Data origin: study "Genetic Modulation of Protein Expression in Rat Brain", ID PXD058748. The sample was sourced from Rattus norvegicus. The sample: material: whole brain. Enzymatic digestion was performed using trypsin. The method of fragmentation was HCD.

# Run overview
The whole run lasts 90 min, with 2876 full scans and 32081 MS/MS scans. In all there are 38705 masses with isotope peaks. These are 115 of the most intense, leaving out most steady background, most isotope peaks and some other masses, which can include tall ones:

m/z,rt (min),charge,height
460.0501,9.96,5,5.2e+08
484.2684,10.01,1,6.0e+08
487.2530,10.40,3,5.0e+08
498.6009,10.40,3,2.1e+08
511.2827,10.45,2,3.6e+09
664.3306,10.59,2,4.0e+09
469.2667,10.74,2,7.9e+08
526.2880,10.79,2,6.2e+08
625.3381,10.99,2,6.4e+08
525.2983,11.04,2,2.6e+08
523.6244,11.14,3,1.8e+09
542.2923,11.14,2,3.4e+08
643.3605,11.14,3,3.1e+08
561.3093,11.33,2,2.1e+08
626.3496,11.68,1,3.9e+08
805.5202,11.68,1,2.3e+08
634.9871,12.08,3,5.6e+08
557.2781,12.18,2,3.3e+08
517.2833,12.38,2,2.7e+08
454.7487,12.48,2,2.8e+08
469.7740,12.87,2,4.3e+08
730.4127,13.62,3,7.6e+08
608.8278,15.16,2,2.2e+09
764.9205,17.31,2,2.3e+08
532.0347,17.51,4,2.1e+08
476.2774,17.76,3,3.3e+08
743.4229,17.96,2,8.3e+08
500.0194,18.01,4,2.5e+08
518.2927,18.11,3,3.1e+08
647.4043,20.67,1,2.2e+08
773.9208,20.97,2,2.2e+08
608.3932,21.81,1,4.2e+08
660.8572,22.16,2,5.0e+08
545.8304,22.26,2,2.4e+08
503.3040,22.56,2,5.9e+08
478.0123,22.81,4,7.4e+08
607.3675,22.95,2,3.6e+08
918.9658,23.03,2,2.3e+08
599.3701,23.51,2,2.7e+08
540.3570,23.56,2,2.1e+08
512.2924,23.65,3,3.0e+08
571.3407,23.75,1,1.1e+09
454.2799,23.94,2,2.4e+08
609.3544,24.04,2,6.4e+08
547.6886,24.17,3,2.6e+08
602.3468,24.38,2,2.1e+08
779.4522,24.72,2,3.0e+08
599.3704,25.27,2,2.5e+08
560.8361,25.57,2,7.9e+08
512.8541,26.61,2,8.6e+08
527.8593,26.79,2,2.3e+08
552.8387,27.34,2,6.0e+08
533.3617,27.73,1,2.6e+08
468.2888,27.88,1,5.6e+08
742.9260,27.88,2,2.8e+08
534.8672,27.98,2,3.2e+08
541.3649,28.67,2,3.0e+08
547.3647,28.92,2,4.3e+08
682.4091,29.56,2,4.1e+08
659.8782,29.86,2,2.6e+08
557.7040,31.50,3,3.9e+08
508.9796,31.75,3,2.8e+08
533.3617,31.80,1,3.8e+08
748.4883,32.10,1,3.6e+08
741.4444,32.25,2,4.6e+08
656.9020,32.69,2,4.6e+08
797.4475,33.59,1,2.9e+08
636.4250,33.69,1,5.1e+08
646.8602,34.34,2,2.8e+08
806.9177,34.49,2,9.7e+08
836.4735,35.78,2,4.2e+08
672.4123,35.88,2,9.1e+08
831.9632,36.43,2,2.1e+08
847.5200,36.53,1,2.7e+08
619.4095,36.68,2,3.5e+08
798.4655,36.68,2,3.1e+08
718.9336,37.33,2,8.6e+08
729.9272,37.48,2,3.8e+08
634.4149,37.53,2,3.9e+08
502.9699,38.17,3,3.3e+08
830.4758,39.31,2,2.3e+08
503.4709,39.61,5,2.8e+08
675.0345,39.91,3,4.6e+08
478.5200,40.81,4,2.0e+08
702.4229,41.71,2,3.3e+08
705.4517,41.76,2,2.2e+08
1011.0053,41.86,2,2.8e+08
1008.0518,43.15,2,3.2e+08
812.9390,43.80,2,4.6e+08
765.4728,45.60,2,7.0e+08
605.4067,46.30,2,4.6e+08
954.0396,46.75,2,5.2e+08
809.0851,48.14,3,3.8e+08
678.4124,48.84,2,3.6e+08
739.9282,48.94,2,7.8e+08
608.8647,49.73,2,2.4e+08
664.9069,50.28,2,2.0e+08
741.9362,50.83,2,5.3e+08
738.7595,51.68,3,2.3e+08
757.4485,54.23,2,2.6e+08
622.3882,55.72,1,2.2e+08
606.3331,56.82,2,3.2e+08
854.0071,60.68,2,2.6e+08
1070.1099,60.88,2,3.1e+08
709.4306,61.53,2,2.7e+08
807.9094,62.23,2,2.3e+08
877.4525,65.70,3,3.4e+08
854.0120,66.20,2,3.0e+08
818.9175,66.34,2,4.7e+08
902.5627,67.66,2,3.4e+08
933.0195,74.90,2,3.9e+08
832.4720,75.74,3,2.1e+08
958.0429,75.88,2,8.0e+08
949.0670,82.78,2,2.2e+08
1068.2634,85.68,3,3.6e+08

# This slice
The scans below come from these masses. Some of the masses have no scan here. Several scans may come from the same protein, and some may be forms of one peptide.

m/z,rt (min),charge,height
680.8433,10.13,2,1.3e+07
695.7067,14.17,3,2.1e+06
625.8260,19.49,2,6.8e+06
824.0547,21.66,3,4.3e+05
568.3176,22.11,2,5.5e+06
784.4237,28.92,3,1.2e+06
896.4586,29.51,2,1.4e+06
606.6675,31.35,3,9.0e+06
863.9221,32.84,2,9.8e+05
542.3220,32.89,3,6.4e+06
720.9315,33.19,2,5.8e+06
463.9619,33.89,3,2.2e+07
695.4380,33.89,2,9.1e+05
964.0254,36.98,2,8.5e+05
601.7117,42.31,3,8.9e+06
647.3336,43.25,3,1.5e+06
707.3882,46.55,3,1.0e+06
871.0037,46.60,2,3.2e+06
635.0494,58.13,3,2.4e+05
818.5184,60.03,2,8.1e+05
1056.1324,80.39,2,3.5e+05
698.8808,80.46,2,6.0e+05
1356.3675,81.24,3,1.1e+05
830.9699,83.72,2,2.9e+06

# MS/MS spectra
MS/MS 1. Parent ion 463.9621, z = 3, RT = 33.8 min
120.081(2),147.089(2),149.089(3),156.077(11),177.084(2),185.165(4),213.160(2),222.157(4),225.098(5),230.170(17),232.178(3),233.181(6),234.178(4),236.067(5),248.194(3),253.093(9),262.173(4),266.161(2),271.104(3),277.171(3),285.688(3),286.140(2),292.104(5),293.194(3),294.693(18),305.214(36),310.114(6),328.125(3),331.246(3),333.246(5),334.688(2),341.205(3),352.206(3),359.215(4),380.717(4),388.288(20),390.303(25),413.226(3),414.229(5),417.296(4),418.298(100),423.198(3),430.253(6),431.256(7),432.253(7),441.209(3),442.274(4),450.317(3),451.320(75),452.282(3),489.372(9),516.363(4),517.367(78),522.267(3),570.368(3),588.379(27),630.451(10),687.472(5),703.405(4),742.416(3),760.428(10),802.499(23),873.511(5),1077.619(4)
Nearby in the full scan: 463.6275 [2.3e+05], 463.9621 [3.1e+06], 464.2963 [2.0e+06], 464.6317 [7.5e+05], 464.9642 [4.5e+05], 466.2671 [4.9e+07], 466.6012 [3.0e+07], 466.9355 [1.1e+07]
Best hit: [+304.2071]-LVIGDHK[+304.2071] (secure)
From: Small acidic protein (C1h11orf58, A6I8D2)
Fragment ions: 185.17 is internal VI-CO, 213.16 is internal VI, 225.10 is internal DH-CO, 253.09 is internal DH, 286.14 is internal IGD, 294.69 is y2^2, 305.21 is cleaved tag, 310.11 is internal GDH, 352.21 is y3^2, 380.72 is y4^2, 390.30 is a1, 418.30 is b1, 423.20 is internal IGDH, 451.32 is y1, 489.37 is a2, 517.37 is b2, 570.37 is y2-H2O, 588.38 is y2, 630.45 is b3, 687.47 is b4, 703.41 is y3, 742.42 is y4-H2O, 760.43 is y4, 802.50 is b5, 873.51 is y5

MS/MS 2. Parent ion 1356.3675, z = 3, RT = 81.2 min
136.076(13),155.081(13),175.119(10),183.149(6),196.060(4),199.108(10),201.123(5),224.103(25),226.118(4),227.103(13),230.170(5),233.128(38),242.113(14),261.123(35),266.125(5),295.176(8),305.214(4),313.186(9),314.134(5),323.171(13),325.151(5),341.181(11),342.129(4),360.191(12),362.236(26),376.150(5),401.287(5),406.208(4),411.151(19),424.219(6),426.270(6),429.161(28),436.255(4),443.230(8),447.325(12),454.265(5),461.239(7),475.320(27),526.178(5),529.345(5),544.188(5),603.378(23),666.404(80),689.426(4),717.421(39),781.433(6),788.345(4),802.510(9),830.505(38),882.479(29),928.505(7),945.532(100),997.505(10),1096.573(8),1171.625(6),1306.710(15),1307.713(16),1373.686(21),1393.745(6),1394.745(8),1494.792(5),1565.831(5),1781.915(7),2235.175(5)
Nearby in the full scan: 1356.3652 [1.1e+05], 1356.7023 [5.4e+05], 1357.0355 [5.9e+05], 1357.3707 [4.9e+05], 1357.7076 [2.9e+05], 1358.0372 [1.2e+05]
Best hit: [+304.2071]-GIQNIDPESDPYVTPGSVLGGTATSPIVDTDHQLLR (secure)
From: Trinucleotide repeat containing adaptor 6B (Tnrc6b, A0A0G2K6R0)
Fragment ions: 136.08 is imm. Y, 155.08 is internal PG, 175.12 is y1, 199.11 is internal TP, 201.12 is internal VT, 224.10 is internal PGS-H2O, 227.10 is internal PE, 233.13 is internal PY-CO, 242.11 is internal PGS, 261.12 is internal PY, 266.13 is internal HQ, 305.21 is cleaved tag, 314.13 is internal PES, 341.18 is internal PGSV, 342.13 is internal DPE, 360.19 is internal PYV, 362.24 is b1, 376.15 is internal DPY, 401.29 is y3, 429.16 is internal DPES, 447.33 is a2, 454.27 is internal PGSVL, 461.24 is internal PYVT, 475.32 is b2, 529.35 is y4, 603.38 is b3, 666.40 is y5, 689.43 is a4, 717.42 is b4, 781.43 is y6, 802.51 is a5, 830.51 is b5, 882.48 is y7, 928.51 is b6-NH3, 945.53 is b6, 997.51 is y8, 1096.57 is y9, 1171.63 is b8, 1306.71 is y11, 1307.71 is y11 isotope, 1373.69 is b10, 1393.75 is y12, 1394.75 is y12 isotope, 1494.79 is y13, 1565.83 is y14

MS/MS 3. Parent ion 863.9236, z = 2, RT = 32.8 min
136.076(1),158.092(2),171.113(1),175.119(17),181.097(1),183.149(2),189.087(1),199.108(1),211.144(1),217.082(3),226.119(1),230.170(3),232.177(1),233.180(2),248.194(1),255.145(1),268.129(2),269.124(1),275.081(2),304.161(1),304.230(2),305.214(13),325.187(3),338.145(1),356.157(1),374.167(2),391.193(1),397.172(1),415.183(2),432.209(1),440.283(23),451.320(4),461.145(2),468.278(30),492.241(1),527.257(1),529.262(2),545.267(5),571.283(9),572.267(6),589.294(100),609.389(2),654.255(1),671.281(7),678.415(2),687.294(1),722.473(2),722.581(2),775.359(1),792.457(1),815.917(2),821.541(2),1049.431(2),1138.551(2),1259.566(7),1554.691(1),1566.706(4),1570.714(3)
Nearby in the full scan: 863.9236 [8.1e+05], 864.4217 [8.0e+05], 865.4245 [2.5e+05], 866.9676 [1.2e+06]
Best hit: [+304.2071]-YPLNC[+57.0215]ADPTSER (secure)
From: Tyrosine-protein phosphatase non-receptor type 11 (Ptpn11, P41499)
Fragment ions: 136.08 is imm. Y, 158.09 is y1-NH3, 171.11 is internal PT-CO, 175.12 is y1, 181.10 is internal PT-H2O, 183.15 is internal PL-CO, 189.09 is internal TS, 199.11 is internal PT, 211.14 is internal PL, 217.08 is internal SE, 275.08 is internal NC[+57.0215], 304.16 is y2, 305.21 is cleaved tag, 325.19 is internal PLN, 374.17 is y3-NH3, 391.19 is y3, 415.18 is internal PTSE, 440.28 is a1, 461.15 is internal NC[+57.0215]AD, 468.28 is b1, 492.24 is y4, 571.28 is y5-H2O, 572.27 is y5-NH3, 589.29 is y5, 671.28 is internal PLNC[+57.0215]AD, 678.42 is b3, 687.29 is y6-NH3, 775.36 is y7, 792.46 is b4, 1049.43 is y9, 1138.55 is b7, 1259.57 is y11

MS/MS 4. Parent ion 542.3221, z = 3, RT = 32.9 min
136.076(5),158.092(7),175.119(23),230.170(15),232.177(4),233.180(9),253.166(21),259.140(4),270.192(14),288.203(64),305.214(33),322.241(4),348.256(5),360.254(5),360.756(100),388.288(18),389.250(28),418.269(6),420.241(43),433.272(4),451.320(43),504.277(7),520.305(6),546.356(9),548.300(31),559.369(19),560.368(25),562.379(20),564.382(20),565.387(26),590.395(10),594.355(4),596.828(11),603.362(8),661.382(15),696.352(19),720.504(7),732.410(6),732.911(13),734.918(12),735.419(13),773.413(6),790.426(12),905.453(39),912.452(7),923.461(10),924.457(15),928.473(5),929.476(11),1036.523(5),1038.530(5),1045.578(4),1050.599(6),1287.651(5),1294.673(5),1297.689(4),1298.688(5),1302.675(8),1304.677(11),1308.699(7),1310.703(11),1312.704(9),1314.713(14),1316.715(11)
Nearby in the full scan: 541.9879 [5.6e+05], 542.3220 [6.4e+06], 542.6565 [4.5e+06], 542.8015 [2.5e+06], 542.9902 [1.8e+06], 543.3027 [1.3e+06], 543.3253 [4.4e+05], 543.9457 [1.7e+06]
Best hit: [+304.2071]-DQLEDLRK[+304.2071] (secure)
From: Rho-associated protein kinase 1 (Rock1, Q63644)
Fragment ions: 305.21 is cleaved tag, 360.76 is y3^2, 418.27 is y4^2, 420.24 is b1, 451.32 is y1, 520.31 is a2, 548.30 is b2, 590.40 is y2-NH3, 594.36 is y7-H2O^2, 603.36 is y7^2, 661.38 is b3, 720.50 is y3, 790.43 is b4, 905.45 is b5

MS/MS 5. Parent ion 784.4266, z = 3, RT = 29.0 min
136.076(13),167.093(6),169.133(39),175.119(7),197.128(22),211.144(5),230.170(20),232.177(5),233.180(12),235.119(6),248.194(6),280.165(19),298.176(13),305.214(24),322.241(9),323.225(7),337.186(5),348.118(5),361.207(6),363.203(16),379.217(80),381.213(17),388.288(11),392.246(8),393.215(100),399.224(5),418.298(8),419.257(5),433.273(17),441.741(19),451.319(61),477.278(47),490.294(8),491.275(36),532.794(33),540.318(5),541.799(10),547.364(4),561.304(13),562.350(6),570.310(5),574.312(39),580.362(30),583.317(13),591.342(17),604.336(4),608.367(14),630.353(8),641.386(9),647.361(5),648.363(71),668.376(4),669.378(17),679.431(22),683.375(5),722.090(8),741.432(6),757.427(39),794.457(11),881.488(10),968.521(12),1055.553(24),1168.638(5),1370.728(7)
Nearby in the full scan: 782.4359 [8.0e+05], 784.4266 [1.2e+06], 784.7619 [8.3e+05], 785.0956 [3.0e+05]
Best hit: [+304.2071]-QGTGHPVTTISSSDVEK[+304.2071] (secure)
From: Protein mono-ADP-ribosyltransferase PARP12 (Parp12, A6IET7)
Fragment ions: 169.13 is internal PV-CO, 197.13 is internal PV, 235.12 is internal HP, 280.17 is internal PVT-H2O, 298.18 is internal PVT, 305.21 is cleaved tag, 393.22 is b5^2, 399.22 is internal PVTT, 433.27 is b1, 441.74 is b6^2, 451.32 is y1, 490.29 is b2, 491.28 is b7^2, 532.79 is b8-H2O^2, 541.80 is b8^2, 562.35 is y2-H2O, 574.31 is b3-NH3, 580.36 is y2, 583.32 is b9-H2O^2, 591.34 is b3, 630.35 is b4-H2O, 648.36 is b4, 679.43 is y3, 683.38 is b11-H2O^2, 794.46 is y4, 881.49 is y5, 968.52 is y6, 1055.55 is y7, 1168.64 is y8, 1370.73 is y10

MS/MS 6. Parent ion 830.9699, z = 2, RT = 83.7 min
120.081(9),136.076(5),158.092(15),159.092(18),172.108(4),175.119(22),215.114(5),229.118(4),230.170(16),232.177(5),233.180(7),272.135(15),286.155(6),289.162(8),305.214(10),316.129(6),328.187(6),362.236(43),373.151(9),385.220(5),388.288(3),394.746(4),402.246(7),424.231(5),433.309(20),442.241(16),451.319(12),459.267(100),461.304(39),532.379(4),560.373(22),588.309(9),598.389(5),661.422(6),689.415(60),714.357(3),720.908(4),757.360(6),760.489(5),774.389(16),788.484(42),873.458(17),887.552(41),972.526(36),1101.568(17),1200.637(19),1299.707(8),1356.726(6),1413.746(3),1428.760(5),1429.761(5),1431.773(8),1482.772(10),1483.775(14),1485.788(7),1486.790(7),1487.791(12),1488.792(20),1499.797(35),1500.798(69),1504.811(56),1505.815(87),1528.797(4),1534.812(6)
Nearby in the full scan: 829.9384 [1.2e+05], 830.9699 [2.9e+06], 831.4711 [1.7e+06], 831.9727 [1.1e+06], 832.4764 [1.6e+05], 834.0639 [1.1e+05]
Best hit: [+304.2071]-GVVEVVWEGLGGR (secure)
From: RCG51505, isoform CRA_a (Palm3, A6IYB5)
Fragment ions: 158.09 is y1-NH3, 159.09 is imm. W, 175.12 is y1, 215.11 is y2-NH3, 229.12 is internal VE, 272.14 is y3-NH3, 286.16 is internal VW, 289.16 is y3, 305.21 is cleaved tag, 316.13 is internal WE, 328.19 is internal VVE, 362.24 is b1, 373.15 is internal WEG, 385.22 is y4-NH3, 402.25 is y4, 433.31 is a2, 442.24 is y5-NH3, 459.27 is y5, 461.30 is b2, 532.38 is a3, 560.37 is b3, 588.31 is y6, 661.42 is a4, 689.42 is b4, 757.36 is y7-NH3, 760.49 is a5, 774.39 is y7, 788.48 is b5, 873.46 is y8, 887.55 is b6, 972.53 is y9, 1101.57 is y10, 1200.64 is y11, 1299.71 is y12

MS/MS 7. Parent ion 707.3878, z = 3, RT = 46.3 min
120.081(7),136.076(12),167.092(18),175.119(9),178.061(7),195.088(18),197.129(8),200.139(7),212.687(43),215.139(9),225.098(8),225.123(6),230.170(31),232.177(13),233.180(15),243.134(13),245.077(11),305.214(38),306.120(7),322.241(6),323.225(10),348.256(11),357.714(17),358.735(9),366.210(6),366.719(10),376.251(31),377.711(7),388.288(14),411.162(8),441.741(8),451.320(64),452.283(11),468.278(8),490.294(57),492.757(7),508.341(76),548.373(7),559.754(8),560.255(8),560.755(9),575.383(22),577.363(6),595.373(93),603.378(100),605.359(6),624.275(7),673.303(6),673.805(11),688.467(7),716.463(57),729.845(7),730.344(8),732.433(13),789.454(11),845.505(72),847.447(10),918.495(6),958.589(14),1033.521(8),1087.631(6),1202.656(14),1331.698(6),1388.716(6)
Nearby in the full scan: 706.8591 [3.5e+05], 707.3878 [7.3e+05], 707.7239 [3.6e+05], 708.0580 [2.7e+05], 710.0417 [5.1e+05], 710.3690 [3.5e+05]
Best hit: [+304.2071]-ANLIELEDEGHSGK[+304.2071] (secure)
From: Kinase D-interacting substrate of 220 kDa (Kidins220, Q9EQG6)
Fragment ions: 167.09 is internal GH-CO, 195.09 is internal GH, 215.14 is internal IE-CO, 225.10 is internal HS, 225.12 is internal IE-H2O, 243.13 is internal IE, 245.08 is internal ED, 305.21 is cleaved tag, 348.26 is a1, 357.71 is y4-H2O^2, 366.72 is y4^2, 376.25 is b1, 411.16 is internal EGHS, 451.32 is y1, 490.29 is b2, 508.34 is y2, 575.38 is a3, 577.36 is y3-H2O, 595.37 is y3, 603.38 is b3, 688.47 is a4, 716.46 is b4, 732.43 is y4, 789.45 is y5, 845.51 is b5, 918.50 is y6, 958.59 is b6, 1033.52 is y7, 1087.63 is b7, 1202.66 is b8, 1331.70 is b9, 1388.72 is b10

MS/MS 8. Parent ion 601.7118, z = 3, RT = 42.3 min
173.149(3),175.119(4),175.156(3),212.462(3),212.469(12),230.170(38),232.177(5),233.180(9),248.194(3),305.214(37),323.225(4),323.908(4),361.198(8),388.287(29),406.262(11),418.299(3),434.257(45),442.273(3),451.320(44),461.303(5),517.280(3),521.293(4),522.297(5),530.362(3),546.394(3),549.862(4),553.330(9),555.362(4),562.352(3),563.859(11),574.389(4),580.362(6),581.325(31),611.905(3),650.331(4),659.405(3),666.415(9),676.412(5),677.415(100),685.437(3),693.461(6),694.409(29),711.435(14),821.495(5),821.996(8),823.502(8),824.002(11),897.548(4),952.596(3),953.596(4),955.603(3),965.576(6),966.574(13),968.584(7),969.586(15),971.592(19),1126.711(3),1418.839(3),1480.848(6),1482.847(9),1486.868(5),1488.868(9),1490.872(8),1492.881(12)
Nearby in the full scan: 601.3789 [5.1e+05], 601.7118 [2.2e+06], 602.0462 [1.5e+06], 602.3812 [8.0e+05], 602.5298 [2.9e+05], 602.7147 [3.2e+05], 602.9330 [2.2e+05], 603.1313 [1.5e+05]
Best hit: [+304.2071]-EFLK[+304.2071]PEK[+304.2071] (secure)
From: Prolyl 3-hydroxylase OGFOD1 (Ogfod1, A0ABK0M6J4)
Fragment ions: 305.21 is cleaved tag, 406.26 is a1, 434.26 is b1, 451.32 is y1, 530.36 is internal K[+304.2071]P, 546.39 is internal LK[+304.2071], 553.33 is a2, 555.36 is y4^2, 562.35 is y2-H2O, 563.86 is b4^2, 580.36 is y2, 581.33 is b2, 611.91 is y5^2, 659.41 is y3-H2O, 666.42 is a3, 677.42 is y3, 685.44 is y6^2, 693.46 is internal FLK[+304.2071], 694.41 is b3, 1126.71 is b4

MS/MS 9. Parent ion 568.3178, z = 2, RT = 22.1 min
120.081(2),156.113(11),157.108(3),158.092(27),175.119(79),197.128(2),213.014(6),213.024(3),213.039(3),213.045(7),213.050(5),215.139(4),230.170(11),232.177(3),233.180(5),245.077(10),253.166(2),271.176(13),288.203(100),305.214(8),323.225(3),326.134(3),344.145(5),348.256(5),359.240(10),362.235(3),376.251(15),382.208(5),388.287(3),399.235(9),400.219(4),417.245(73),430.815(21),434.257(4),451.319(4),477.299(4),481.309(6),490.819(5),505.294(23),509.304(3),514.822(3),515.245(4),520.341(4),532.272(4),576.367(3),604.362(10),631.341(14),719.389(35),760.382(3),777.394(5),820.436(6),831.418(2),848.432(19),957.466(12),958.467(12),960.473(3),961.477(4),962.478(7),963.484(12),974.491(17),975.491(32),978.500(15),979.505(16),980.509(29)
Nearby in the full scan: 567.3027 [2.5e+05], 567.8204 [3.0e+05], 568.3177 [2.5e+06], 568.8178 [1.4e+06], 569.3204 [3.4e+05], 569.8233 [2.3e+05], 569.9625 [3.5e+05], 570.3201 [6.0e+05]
Best hit: [+304.2071]-AEVDELR (secure)
From: E3 ubiquitin-protein ligase BRE1B (Rnf40, Q8CJB9)
Fragment ions: 157.11 is y1-H2O, 158.09 is y1-NH3, 175.12 is y1, 245.08 is internal DE, 271.18 is y2-NH3, 288.20 is y2, 305.21 is cleaved tag, 326.13 is internal EVD-H2O, 344.15 is internal EVD, 348.26 is a1, 376.25 is b1, 399.24 is y3-H2O, 400.22 is y3-NH3, 417.25 is y3, 477.30 is a2, 505.29 is b2, 515.25 is y4-NH3, 532.27 is y4, 576.37 is a3, 604.36 is b3, 631.34 is y5, 719.39 is b4, 760.38 is y6, 820.44 is a5, 848.43 is b5

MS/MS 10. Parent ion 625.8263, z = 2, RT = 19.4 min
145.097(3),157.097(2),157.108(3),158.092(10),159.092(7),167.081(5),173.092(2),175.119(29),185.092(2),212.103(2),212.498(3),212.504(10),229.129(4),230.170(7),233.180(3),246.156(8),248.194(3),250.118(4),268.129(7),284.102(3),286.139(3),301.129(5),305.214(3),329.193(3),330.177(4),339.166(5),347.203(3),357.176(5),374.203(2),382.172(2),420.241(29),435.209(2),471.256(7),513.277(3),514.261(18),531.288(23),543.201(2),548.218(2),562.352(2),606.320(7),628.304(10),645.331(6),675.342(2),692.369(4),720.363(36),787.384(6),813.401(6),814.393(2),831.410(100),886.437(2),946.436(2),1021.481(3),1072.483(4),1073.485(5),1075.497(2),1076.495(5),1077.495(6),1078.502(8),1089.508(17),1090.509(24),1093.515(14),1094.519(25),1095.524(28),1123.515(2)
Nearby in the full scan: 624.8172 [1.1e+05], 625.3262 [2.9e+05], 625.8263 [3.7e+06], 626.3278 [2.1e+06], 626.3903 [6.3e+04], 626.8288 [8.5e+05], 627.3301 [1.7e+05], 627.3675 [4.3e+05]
Best hit: [+304.2071]-DWNPSTAR (secure)
From: WD repeat domain 47 (Wdr47, G3V9M3)
Fragment ions: 145.10 is internal TA-CO, 157.10 is internal PS-CO, 157.11 is y1-H2O, 158.09 is y1-NH3, 159.09 is imm. W, 167.08 is internal PS-H2O, 173.09 is internal TA, 175.12 is y1, 185.09 is internal PS, 212.10 is internal NP, 229.13 is y2-NH3, 246.16 is y2, 268.13 is internal PST-H2O, 286.14 is internal PST, 301.13 is internal WN, 305.21 is cleaved tag, 329.19 is y3-H2O, 330.18 is y3-NH3, 347.20 is y3, 357.18 is internal PSTA, 420.24 is b1, 513.28 is y5-H2O, 514.26 is y5-NH3, 531.29 is y5, 606.32 is b2, 628.30 is y6-NH3, 645.33 is y6, 692.37 is a3, 720.36 is b3, 813.40 is y7-H2O, 831.41 is y7, 886.44 is b5-H2O

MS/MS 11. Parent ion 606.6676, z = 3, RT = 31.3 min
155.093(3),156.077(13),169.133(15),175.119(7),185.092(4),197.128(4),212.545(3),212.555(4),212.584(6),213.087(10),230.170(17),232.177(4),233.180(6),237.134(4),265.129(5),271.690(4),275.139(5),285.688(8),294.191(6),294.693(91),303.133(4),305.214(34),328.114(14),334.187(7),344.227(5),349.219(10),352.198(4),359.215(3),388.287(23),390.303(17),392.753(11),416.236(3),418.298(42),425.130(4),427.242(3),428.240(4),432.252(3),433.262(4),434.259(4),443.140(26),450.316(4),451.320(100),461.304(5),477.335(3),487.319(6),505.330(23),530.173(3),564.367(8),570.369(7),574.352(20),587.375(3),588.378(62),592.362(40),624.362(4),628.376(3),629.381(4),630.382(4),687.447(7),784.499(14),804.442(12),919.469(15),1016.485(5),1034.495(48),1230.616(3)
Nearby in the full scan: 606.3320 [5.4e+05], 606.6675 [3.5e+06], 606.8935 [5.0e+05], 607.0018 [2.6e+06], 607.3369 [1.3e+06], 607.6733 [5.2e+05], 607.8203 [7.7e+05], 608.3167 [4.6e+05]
Best hit: [+304.2071]-LSSPDDDPVHK[+304.2071] (secure)
From: dipeptidyl-peptidase IV (Dpp8, A6J5D8)
Fragment ions: 169.13 is internal PV-CO, 185.09 is internal SP, 197.13 is internal PV, 213.09 is internal PD, 237.13 is internal VH, 294.69 is y2^2, 305.21 is cleaved tag, 328.11 is internal PDD, 334.19 is internal PVH, 344.23 is y3^2, 390.30 is a1, 392.75 is y4^2, 418.30 is b1, 443.14 is internal PDDD, 451.32 is y1, 477.34 is a2, 487.32 is b2-H2O, 505.33 is b2, 564.37 is a3, 570.37 is y2-H2O, 574.35 is b3-H2O, 588.38 is y2, 592.36 is b3, 687.45 is y3, 784.50 is y4, 804.44 is b5, 919.47 is b6, 1016.49 is b7-H2O, 1034.50 is b7, 1230.62 is b9

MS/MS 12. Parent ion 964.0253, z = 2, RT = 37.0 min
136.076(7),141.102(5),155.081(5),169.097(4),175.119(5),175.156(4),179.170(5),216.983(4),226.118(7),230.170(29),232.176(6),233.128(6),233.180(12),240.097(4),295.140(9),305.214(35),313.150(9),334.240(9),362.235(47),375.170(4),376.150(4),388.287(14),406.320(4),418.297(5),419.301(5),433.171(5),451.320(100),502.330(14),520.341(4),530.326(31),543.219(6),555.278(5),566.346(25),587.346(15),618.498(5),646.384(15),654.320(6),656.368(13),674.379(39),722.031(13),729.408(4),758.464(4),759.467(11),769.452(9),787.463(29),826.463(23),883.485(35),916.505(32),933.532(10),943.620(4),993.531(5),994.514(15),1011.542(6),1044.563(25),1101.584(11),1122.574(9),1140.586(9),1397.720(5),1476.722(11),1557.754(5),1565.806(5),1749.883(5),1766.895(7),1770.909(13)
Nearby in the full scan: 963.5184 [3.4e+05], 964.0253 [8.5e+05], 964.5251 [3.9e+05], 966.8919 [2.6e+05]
Best hit: [+304.2071]-GPAGSIEQGPYDK[+304.2071] (secure)
From: Chloride channel CLIC-like protein 1 (Clcc1, Q9WU61)
Fragment ions: 136.08 is imm. Y, 141.10 is internal PA-CO, 155.08 is internal GP, 169.10 is internal PA, 226.12 is internal PAG, 305.21 is cleaved tag, 313.15 is internal PAGS, 334.24 is a1, 362.24 is b1, 376.15 is internal PYD, 433.17 is internal GPYD, 451.32 is y1, 502.33 is a3, 530.33 is b3, 555.28 is internal PAGSIE, 566.35 is y2, 587.35 is b4, 646.38 is a5, 656.37 is b5-H2O, 674.38 is b5, 729.41 is y3, 759.47 is a6, 769.45 is b6-H2O, 787.46 is b6, 826.46 is y4, 883.49 is y5, 916.51 is b7, 993.53 is y6-H2O, 994.51 is y6-NH3, 1011.54 is y6, 1044.56 is b8, 1101.58 is b9, 1122.57 is y7-H2O, 1140.59 is y7, 1397.72 is y10, 1476.72 is b12, 1565.81 is y12

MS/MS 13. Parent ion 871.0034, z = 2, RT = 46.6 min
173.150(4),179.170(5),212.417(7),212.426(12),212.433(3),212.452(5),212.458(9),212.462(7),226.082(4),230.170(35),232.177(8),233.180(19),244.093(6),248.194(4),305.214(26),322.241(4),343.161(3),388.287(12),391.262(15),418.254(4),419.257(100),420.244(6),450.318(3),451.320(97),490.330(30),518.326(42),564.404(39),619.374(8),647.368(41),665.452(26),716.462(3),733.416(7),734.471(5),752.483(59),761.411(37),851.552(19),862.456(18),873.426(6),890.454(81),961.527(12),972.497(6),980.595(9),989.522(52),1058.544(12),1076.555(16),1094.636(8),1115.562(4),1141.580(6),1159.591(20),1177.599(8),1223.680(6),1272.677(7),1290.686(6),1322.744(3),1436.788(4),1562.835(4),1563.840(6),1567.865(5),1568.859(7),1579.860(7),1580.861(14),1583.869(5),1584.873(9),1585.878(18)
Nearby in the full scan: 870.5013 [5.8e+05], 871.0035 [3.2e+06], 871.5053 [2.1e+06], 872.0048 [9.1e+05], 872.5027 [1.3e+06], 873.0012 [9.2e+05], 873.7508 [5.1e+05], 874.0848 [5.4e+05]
Best hit: [+304.2071]-NVENEVSTLK[+304.2071] (secure)
From: Rho-associated protein kinase 1 (Rock1, Q63644)
Fragment ions: 226.08 is internal EN-H2O, 244.09 is internal EN, 305.21 is cleaved tag, 343.16 is internal VEN, 391.26 is a1, 419.26 is b1, 451.32 is y1, 490.33 is a2, 518.33 is b2, 564.40 is y2, 619.37 is a3, 647.37 is b3, 665.45 is y3, 733.42 is a4, 734.47 is y4-H2O, 752.48 is y4, 761.41 is b4, 851.55 is y5, 862.46 is a5, 873.43 is b5-NH3, 890.45 is b5, 961.53 is a6, 972.50 is b6-NH3, 980.60 is y6, 989.52 is b6, 1058.54 is b7-H2O, 1076.56 is b7, 1094.64 is y7, 1159.59 is b8-H2O, 1177.60 is b8, 1223.68 is y8, 1272.68 is b9-H2O, 1290.69 is b9, 1322.74 is y9

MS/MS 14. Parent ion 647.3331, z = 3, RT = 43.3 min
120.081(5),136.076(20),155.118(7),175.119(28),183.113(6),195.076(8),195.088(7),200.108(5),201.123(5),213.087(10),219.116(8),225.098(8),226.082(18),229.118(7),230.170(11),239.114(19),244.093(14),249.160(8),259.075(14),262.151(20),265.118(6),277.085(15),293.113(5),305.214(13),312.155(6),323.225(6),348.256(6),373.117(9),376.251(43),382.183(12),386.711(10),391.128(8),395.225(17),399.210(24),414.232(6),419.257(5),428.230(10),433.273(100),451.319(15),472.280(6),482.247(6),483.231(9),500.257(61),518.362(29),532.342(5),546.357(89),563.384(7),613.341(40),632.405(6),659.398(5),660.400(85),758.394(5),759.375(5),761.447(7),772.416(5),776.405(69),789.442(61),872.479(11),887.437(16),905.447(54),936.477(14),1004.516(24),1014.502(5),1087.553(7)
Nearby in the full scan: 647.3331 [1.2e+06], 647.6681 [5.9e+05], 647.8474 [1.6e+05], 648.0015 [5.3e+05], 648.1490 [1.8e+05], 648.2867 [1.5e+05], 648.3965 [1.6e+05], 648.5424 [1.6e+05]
Best hit: [+304.2071]-AGLNEM[+15.9949]VEYITHSR (secure)
From: Serine/threonine-protein phosphatase 2A 56 kDa regulatory subunit (Ppp2r5d, A0A8I6A6K6)
Fragment ions: 136.08 is imm. Y, 175.12 is y1, 200.11 is y3^2, 201.12 is internal VE-CO, 225.10 is internal HS, 226.08 is internal NE-H2O, 229.12 is internal VE, 239.11 is internal TH, 244.09 is internal NE, 259.08 is internal EM[+15.9949]-H2O, 262.15 is y2, 265.12 is internal EY-CO, 277.09 is internal EM[+15.9949], 293.11 is internal EY, 305.21 is cleaved tag, 348.26 is a1, 373.12 is internal NEM[+15.9949]-H2O, 376.25 is b1, 382.18 is y3-NH3, 391.13 is internal NEM[+15.9949], 399.21 is y3, 433.27 is b2, 482.25 is y4-H2O, 483.23 is y4-NH3, 500.26 is y4, 518.36 is a3, 546.36 is b3, 613.34 is y5, 632.41 is a4, 660.40 is b4, 758.39 is y6-H2O, 759.38 is y6-NH3, 761.45 is a5, 772.42 is b5-NH3, 776.41 is y6, 789.44 is b5, 872.48 is b6-CH4SO, 887.44 is y7-H2O, 905.45 is y7, 936.48 is b6, 1004.52 is y8, 1087.55 is y9-CH4SO

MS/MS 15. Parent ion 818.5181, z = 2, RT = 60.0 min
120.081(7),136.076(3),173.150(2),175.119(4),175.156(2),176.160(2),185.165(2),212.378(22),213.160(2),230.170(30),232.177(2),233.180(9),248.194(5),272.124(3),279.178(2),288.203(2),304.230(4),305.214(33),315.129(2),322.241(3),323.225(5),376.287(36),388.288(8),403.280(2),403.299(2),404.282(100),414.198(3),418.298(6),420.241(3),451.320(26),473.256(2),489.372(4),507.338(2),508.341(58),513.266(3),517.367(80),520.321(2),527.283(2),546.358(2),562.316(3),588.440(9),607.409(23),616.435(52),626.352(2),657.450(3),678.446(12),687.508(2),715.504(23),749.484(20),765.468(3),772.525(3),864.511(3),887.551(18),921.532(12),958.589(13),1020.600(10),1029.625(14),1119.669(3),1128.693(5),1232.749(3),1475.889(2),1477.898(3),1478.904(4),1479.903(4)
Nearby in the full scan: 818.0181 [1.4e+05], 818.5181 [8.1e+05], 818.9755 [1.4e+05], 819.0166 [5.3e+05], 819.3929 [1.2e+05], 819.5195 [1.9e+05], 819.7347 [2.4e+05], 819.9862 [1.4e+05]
Best hit: [+304.2071]-VLVVGDAAVGK[+304.2071] (secure)
From: Ras-related protein Rab-7L1 (Rab29, Q63481)
Fragment ions: 185.17 is internal LV-CO, 213.16 is internal LV, 272.12 is internal VGD, 305.21 is cleaved tag, 315.13 is internal GDAA, 376.29 is a1, 404.28 is b1, 451.32 is y1, 489.37 is a2, 508.34 is y2, 517.37 is b2, 588.44 is a3, 607.41 is y3, 616.44 is b3, 678.45 is y4, 687.51 is a4, 715.50 is b4, 749.48 is y5, 772.53 is b5, 864.51 is y6, 887.55 is b6, 921.53 is y7, 958.59 is b7, 1020.60 is y8, 1029.63 is b8, 1119.67 is y9, 1128.69 is b9, 1232.75 is y10

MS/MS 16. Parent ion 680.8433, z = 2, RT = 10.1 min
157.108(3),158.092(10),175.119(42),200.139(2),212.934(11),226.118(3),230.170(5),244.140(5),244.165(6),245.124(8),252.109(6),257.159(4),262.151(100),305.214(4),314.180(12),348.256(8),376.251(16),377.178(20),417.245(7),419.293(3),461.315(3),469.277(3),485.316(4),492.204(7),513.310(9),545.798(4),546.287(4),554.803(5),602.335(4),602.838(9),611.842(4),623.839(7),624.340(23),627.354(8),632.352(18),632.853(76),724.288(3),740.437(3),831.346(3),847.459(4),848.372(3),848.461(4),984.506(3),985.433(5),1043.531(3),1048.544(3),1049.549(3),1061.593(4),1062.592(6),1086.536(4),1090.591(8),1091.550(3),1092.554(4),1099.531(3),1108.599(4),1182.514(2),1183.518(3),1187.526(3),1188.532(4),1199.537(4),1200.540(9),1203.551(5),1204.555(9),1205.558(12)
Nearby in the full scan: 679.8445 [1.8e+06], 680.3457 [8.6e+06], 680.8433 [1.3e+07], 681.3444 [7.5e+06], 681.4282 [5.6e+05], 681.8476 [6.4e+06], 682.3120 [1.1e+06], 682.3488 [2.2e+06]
Best hit: [+304.2071]-AHNIEDDSR (secure)
From: ERC protein 2 (Erc2, Q8K3M6)
Fragment ions: 157.11 is y1-H2O, 158.09 is y1-NH3, 175.12 is y1, 244.14 is y2-H2O, 245.12 is y2-NH3, 252.11 is internal HN, 262.15 is y2, 305.21 is cleaved tag, 348.26 is a1, 376.25 is b1, 377.18 is y3, 485.32 is a2, 492.20 is y4, 513.31 is b2, 627.35 is b3, 740.44 is b4, 831.35 is y7-NH3, 848.37 is y7, 984.51 is b6, 985.43 is y8, 1099.53 is b7

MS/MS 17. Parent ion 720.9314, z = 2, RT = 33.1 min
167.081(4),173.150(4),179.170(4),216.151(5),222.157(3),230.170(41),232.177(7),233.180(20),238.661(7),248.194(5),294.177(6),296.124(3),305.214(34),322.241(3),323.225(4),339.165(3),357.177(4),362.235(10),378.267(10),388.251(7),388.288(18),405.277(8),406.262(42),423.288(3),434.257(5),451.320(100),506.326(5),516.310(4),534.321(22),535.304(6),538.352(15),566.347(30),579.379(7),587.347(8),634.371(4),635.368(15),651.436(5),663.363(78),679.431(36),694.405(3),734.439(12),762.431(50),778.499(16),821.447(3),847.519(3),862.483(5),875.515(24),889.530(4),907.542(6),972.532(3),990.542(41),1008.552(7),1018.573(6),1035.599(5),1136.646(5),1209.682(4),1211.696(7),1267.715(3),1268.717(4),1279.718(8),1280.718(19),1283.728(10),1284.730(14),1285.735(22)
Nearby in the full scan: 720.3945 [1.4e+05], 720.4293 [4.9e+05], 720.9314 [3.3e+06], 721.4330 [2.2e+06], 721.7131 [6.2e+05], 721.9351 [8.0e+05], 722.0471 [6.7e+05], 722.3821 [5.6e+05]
Best hit: [+304.2071]-TQEVLDK[+304.2071] (secure)
From: Long-chain-fatty-acid--CoA ligase 5 (Acsl5, O88813)
Fragment ions: 305.21 is cleaved tag, 339.17 is internal QEV-H2O, 357.18 is internal QEV, 378.27 is a1, 406.26 is b1, 451.32 is y1, 506.33 is a2, 516.31 is b2-H2O, 534.32 is b2, 566.35 is y2, 635.37 is a3, 663.36 is b3, 679.43 is y3, 734.44 is a4, 762.43 is b4, 778.50 is y4, 847.52 is a5, 875.52 is b5, 889.53 is y5-H2O, 907.54 is y5, 972.53 is b6-H2O, 990.54 is b6, 1018.57 is y6-NH3, 1035.60 is y6

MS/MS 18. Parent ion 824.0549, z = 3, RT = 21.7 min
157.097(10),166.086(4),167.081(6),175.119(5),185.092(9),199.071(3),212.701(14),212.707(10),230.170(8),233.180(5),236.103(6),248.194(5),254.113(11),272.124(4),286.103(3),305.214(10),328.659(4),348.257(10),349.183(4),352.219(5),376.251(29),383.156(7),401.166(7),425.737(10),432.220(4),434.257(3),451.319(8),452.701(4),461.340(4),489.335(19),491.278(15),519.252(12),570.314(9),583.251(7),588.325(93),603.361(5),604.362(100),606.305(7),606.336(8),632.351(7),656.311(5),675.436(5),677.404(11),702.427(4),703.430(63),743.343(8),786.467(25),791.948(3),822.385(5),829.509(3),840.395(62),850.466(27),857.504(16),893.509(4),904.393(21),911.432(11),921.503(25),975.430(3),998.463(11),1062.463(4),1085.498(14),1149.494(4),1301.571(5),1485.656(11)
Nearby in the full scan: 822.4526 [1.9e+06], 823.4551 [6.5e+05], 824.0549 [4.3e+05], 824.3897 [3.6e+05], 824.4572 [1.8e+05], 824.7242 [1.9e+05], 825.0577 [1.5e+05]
Best hit: [+304.2071]-AIDVM[+15.9949]APSSESSAPSHSM[+15.9949]SSR (secure)
From: DLG associated protein 4 (Dlgap4, A0A8I6ACV4)
Fragment ions: 175.12 is y1, 254.11 is internal PSS-H2O, 272.12 is internal PSS, 305.21 is cleaved tag, 348.26 is a1, 349.18 is y3, 376.25 is b1, 401.17 is internal PSSE, 432.22 is y4-CH4SO, 452.70 is y8^2, 461.34 is a2, 489.34 is b2, 519.25 is y5-CH4SO, 583.25 is y5, 604.36 is b3, 656.31 is y6-CH4SO, 675.44 is a4, 703.43 is b4, 743.34 is y7-CH4SO, 786.47 is b5-CH4SO, 840.40 is y8-CH4SO, 850.47 is b5, 857.50 is b6-CH4SO, 893.51 is a6, 904.39 is y8, 911.43 is y9-CH4SO, 921.50 is b6, 975.43 is y9, 998.46 is y10-CH4SO, 1062.46 is y10, 1085.50 is y11-CH4SO, 1149.49 is y11, 1301.57 is y13-CH4SO, 1485.66 is y15-CH4SO

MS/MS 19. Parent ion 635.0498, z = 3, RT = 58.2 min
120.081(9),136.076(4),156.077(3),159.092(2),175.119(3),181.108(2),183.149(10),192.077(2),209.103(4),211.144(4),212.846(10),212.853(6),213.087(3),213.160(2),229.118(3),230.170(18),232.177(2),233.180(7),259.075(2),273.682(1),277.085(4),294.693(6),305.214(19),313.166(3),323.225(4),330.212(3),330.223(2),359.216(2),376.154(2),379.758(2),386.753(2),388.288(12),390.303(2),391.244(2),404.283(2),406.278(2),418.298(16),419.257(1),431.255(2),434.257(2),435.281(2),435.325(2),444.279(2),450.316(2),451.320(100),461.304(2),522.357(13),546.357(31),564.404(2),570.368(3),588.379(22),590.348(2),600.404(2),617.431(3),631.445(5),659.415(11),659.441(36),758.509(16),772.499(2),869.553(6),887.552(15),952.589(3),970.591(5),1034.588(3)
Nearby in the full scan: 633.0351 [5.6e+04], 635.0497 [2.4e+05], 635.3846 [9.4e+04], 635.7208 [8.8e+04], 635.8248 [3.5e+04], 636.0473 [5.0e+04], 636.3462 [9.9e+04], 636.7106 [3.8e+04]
Best hit: [+304.2071]-LQLVEM[+15.9949]PLAHK[+304.2071] (secure)
From: Serpin H1 (Serpinh1, P29457)
Fragment ions: 181.11 is internal AH-CO, 183.15 is internal PL-CO, 209.10 is internal AH, 211.14 is internal PL, 213.16 is internal LV, 229.12 is internal VE, 259.08 is internal EM[+15.9949]-H2O, 277.09 is internal EM[+15.9949], 294.69 is y2^2, 305.21 is cleaved tag, 330.21 is y3^2, 376.15 is internal VEM[+15.9949], 386.75 is y4^2, 390.30 is a1, 418.30 is b1, 435.28 is y5^2, 451.32 is y1, 546.36 is b2, 570.37 is y2-H2O, 588.38 is y2, 631.45 is a3, 659.42 is y3, 659.44 is b3, 758.51 is b4, 772.50 is y4, 869.55 is y5, 887.55 is b5, 952.59 is y6-CH4SO, 970.59 is b6-CH4SO, 1034.59 is b6

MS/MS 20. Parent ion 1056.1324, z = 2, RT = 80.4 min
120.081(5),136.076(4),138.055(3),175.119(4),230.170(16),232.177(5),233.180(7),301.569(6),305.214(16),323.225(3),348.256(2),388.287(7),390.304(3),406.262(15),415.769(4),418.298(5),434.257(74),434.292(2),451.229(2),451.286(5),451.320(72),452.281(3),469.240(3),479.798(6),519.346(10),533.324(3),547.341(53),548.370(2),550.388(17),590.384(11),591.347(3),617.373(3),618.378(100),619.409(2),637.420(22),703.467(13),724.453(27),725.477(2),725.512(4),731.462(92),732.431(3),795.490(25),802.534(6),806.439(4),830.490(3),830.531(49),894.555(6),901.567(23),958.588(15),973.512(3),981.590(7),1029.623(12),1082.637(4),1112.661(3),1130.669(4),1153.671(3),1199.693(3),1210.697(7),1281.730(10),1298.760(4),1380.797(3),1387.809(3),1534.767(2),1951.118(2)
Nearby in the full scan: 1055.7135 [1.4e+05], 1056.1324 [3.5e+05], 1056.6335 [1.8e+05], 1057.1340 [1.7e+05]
Best hit: [+304.2071]-ELALVAGATSVASSVK[+304.2071] (secure)
From: E3 ubiquitin-protein ligase BRE1B (Rnf40, Q8CJB9)
Fragment ions: 305.21 is cleaved tag, 406.26 is a1, 434.26 is b1, 434.29 is y1-NH3, 451.32 is y1, 519.35 is a2, 547.34 is b2, 550.39 is y2, 590.38 is a3, 618.38 is b3, 619.41 is y3-H2O, 637.42 is y3, 703.47 is a4, 724.45 is y4, 731.46 is b4, 795.49 is y5, 802.53 is a5, 830.53 is b5, 894.56 is y6, 901.57 is b6, 958.59 is b7, 981.59 is y7, 1029.62 is b8, 1082.64 is y8, 1112.66 is b9-H2O, 1130.67 is b9, 1153.67 is y9, 1199.69 is b10-H2O, 1210.70 is y10, 1281.73 is y11, 1298.76 is b11-H2O, 1380.80 is y12, 1387.81 is b12

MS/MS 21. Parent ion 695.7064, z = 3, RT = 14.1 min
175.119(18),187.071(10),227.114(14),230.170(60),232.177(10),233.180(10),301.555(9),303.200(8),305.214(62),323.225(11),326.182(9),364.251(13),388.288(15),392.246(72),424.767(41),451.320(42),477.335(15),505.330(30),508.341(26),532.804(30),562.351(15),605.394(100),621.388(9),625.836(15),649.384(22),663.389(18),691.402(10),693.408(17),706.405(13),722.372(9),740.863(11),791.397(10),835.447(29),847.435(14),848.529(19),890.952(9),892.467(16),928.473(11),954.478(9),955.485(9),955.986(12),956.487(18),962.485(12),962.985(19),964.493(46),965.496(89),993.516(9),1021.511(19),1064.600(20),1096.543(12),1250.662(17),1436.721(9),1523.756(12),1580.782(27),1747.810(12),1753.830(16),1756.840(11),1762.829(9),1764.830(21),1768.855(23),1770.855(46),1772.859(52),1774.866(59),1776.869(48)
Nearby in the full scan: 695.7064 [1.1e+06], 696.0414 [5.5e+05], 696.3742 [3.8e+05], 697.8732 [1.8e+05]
Best hit: [+304.2071]-SLGSGEGESESRPGK[+304.2071] (secure)
From: Regulator of G-protein signaling 14 (Rgs14, O08773)
Fragment ions: 187.07 is internal GE, 303.20 is y3^2, 305.21 is cleaved tag, 364.25 is a1, 392.25 is b1, 424.77 is y5^2, 451.32 is y1, 477.34 is a2, 505.33 is b2, 508.34 is y2, 532.80 is y7^2, 562.35 is b3, 605.39 is y3, 621.39 is a4, 625.84 is y9^2, 649.38 is b4, 706.41 is b5, 740.86 is b12^2, 835.45 is b6, 847.44 is y14^2, 848.53 is y5, 892.47 is b7, 993.52 is a8, 1021.51 is b8, 1064.60 is y7, 1250.66 is y9, 1436.72 is y11, 1523.76 is y12, 1580.78 is y13

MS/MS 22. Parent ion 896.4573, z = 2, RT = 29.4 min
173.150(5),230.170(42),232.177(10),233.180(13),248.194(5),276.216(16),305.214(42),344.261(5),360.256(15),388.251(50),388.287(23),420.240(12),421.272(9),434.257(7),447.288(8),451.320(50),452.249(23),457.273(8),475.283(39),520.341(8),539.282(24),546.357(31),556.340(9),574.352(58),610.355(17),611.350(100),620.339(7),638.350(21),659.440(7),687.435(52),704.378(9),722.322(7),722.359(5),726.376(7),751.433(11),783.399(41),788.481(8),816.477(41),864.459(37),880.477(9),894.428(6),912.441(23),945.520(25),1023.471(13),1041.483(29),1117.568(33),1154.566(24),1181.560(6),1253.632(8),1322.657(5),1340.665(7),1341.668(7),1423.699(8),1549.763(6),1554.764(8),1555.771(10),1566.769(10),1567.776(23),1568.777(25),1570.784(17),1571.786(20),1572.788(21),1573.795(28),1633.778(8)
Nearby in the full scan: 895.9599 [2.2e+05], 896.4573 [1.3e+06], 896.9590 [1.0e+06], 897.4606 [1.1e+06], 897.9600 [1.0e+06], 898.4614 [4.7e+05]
Best hit: [+304.2071]-M[+15.9949]SVIEEGDC[+57.0215]K[+304.2071] (secure)
From: Glycogen phosphorylase, brain form (Pygb, P53534)
Fragment ions: 305.21 is cleaved tag, 451.32 is y1, 452.25 is b1, 475.28 is b2-CH4SO, 539.28 is b2, 574.35 is b3-CH4SO, 610.36 is a3, 611.35 is y2, 620.34 is b3-H2O, 638.35 is b3, 687.44 is b4-CH4SO, 726.38 is y3, 751.43 is b4, 783.40 is y4, 816.48 is b5-CH4SO, 864.46 is parent-CH4SO^2, 880.48 is b5, 894.43 is y5-H2O, 912.44 is y5, 945.52 is b6-CH4SO, 1023.47 is y6-H2O, 1041.48 is y6, 1117.57 is b8-CH4SO, 1154.57 is y7, 1181.56 is b8, 1253.63 is y8, 1322.66 is y9-H2O, 1340.67 is y9, 1341.67 is y9 isotope

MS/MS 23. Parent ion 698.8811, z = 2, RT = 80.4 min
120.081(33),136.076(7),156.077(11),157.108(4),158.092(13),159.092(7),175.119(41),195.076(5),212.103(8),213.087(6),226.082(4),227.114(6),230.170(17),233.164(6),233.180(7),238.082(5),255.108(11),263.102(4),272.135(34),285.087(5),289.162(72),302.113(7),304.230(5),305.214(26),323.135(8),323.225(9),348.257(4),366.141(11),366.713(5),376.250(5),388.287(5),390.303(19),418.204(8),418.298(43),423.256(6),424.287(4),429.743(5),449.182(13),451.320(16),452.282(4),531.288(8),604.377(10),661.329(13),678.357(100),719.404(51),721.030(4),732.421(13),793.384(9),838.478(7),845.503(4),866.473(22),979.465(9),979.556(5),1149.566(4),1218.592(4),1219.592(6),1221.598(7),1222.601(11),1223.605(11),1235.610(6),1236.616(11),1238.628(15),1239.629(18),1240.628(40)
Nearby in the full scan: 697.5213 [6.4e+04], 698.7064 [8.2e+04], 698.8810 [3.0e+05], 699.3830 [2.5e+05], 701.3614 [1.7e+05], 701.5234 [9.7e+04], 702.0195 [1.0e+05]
Best hit: [+304.2071]-LWDFIENR (secure)
From: E3 ubiquitin-protein ligase makorin-2 (Mkrn2, Q5XI23)
Fragment ions: 120.08 is imm. F, 157.11 is y1-H2O, 158.09 is y1-NH3, 159.09 is imm. W, 175.12 is y1, 263.10 is internal DF, 272.14 is y2-NH3, 289.16 is y2, 302.11 is internal WD, 305.21 is cleaved tag, 390.30 is a1, 418.20 is y3, 418.30 is b1, 449.18 is internal WDF, 531.29 is y4, 604.38 is b2, 661.33 is y5-NH3, 678.36 is y5, 719.40 is b3, 793.38 is y6, 838.48 is a4, 866.47 is b4, 979.47 is y7, 979.56 is b5

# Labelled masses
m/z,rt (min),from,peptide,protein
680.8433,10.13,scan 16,[+304.2071]-AHNIEDDSR,Erc2
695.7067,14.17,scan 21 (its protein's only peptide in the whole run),[+304.2071]-SLGSGEGESESRPGK[+304.2071],Rgs14 (rests on one peptide)
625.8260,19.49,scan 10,[+304.2071]-DWNPSTAR,Wdr47
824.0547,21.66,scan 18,[+304.2071]-AIDVM[+15.9949]APSSESSAPSHSM[+15.9949]SSR,Dlgap4
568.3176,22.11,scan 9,[+304.2071]-AEVDELR,Rnf40
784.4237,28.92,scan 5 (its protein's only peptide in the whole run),[+304.2071]-QGTGHPVTTISSSDVEK[+304.2071],Parp12 (rests on one peptide)
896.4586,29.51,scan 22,[+304.2071]-M[+15.9949]SVIEEGDC[+57.0215]K[+304.2071],Pygb
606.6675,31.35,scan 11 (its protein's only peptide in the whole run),[+304.2071]-LSSPDDDPVHK[+304.2071],Dpp8 (rests on one peptide)
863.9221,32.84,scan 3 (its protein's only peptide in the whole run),[+304.2071]-YPLNC[+57.0215]ADPTSER,Ptpn11 (rests on one peptide)
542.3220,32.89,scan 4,[+304.2071]-DQLEDLRK[+304.2071],Rock1
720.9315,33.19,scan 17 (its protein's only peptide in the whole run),[+304.2071]-TQEVLDK[+304.2071],Acsl5 (rests on one peptide)
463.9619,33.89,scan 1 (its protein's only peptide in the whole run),[+304.2071]-LVIGDHK[+304.2071],C1h11orf58 (rests on one peptide)
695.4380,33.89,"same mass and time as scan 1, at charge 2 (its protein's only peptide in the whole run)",[+304.2071]-LVIGDHK[+304.2071],C1h11orf58 (rests on one peptide)
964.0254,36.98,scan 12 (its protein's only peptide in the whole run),[+304.2071]-GPAGSIEQGPYDK[+304.2071],Clcc1 (rests on one peptide)
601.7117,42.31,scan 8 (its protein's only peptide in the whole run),[+304.2071]-EFLK[+304.2071]PEK[+304.2071],Ogfod1 (rests on one peptide)
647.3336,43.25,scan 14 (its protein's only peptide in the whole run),[+304.2071]-AGLNEM[+15.9949]VEYITHSR,Ppp2r5d (rests on one peptide)
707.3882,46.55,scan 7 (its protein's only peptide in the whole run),[+304.2071]-ANLIELEDEGHSGK[+304.2071],Kidins220 (rests on one peptide)
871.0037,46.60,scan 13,[+304.2071]-NVENEVSTLK[+304.2071],Rock1
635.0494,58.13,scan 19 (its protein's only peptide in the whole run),[+304.2071]-LQLVEM[+15.9949]PLAHK[+304.2071],Serpinh1 (rests on one peptide)
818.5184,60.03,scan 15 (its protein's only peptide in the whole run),[+304.2071]-VLVVGDAAVGK[+304.2071],Rab29 (rests on one peptide)
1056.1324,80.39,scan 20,[+304.2071]-ELALVAGATSVASSVK[+304.2071],Rnf40
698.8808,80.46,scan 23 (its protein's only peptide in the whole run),[+304.2071]-LWDFIENR,Mkrn2 (rests on one peptide)
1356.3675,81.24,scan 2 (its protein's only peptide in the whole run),[+304.2071]-GIQNIDPESDPYVTPGSVLGGTATSPIVDTDHQLLR,Tnrc6b (rests on one peptide)
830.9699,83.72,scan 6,[+304.2071]-GVVEVVWEGLGGR,Palm3

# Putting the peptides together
- Scans 4 and 13: 2 peptides of Rho-associated protein kinase 1 (Rock1, Q63644). These scans cover residues 511-528 of its 1369 residues.
- Scans 9 and 20: 2 peptides of E3 ubiquitin-protein ligase BRE1B (Rnf40, Q8CJB9). These scans cover residues 564-579 and 699-705 of its 1002 residues.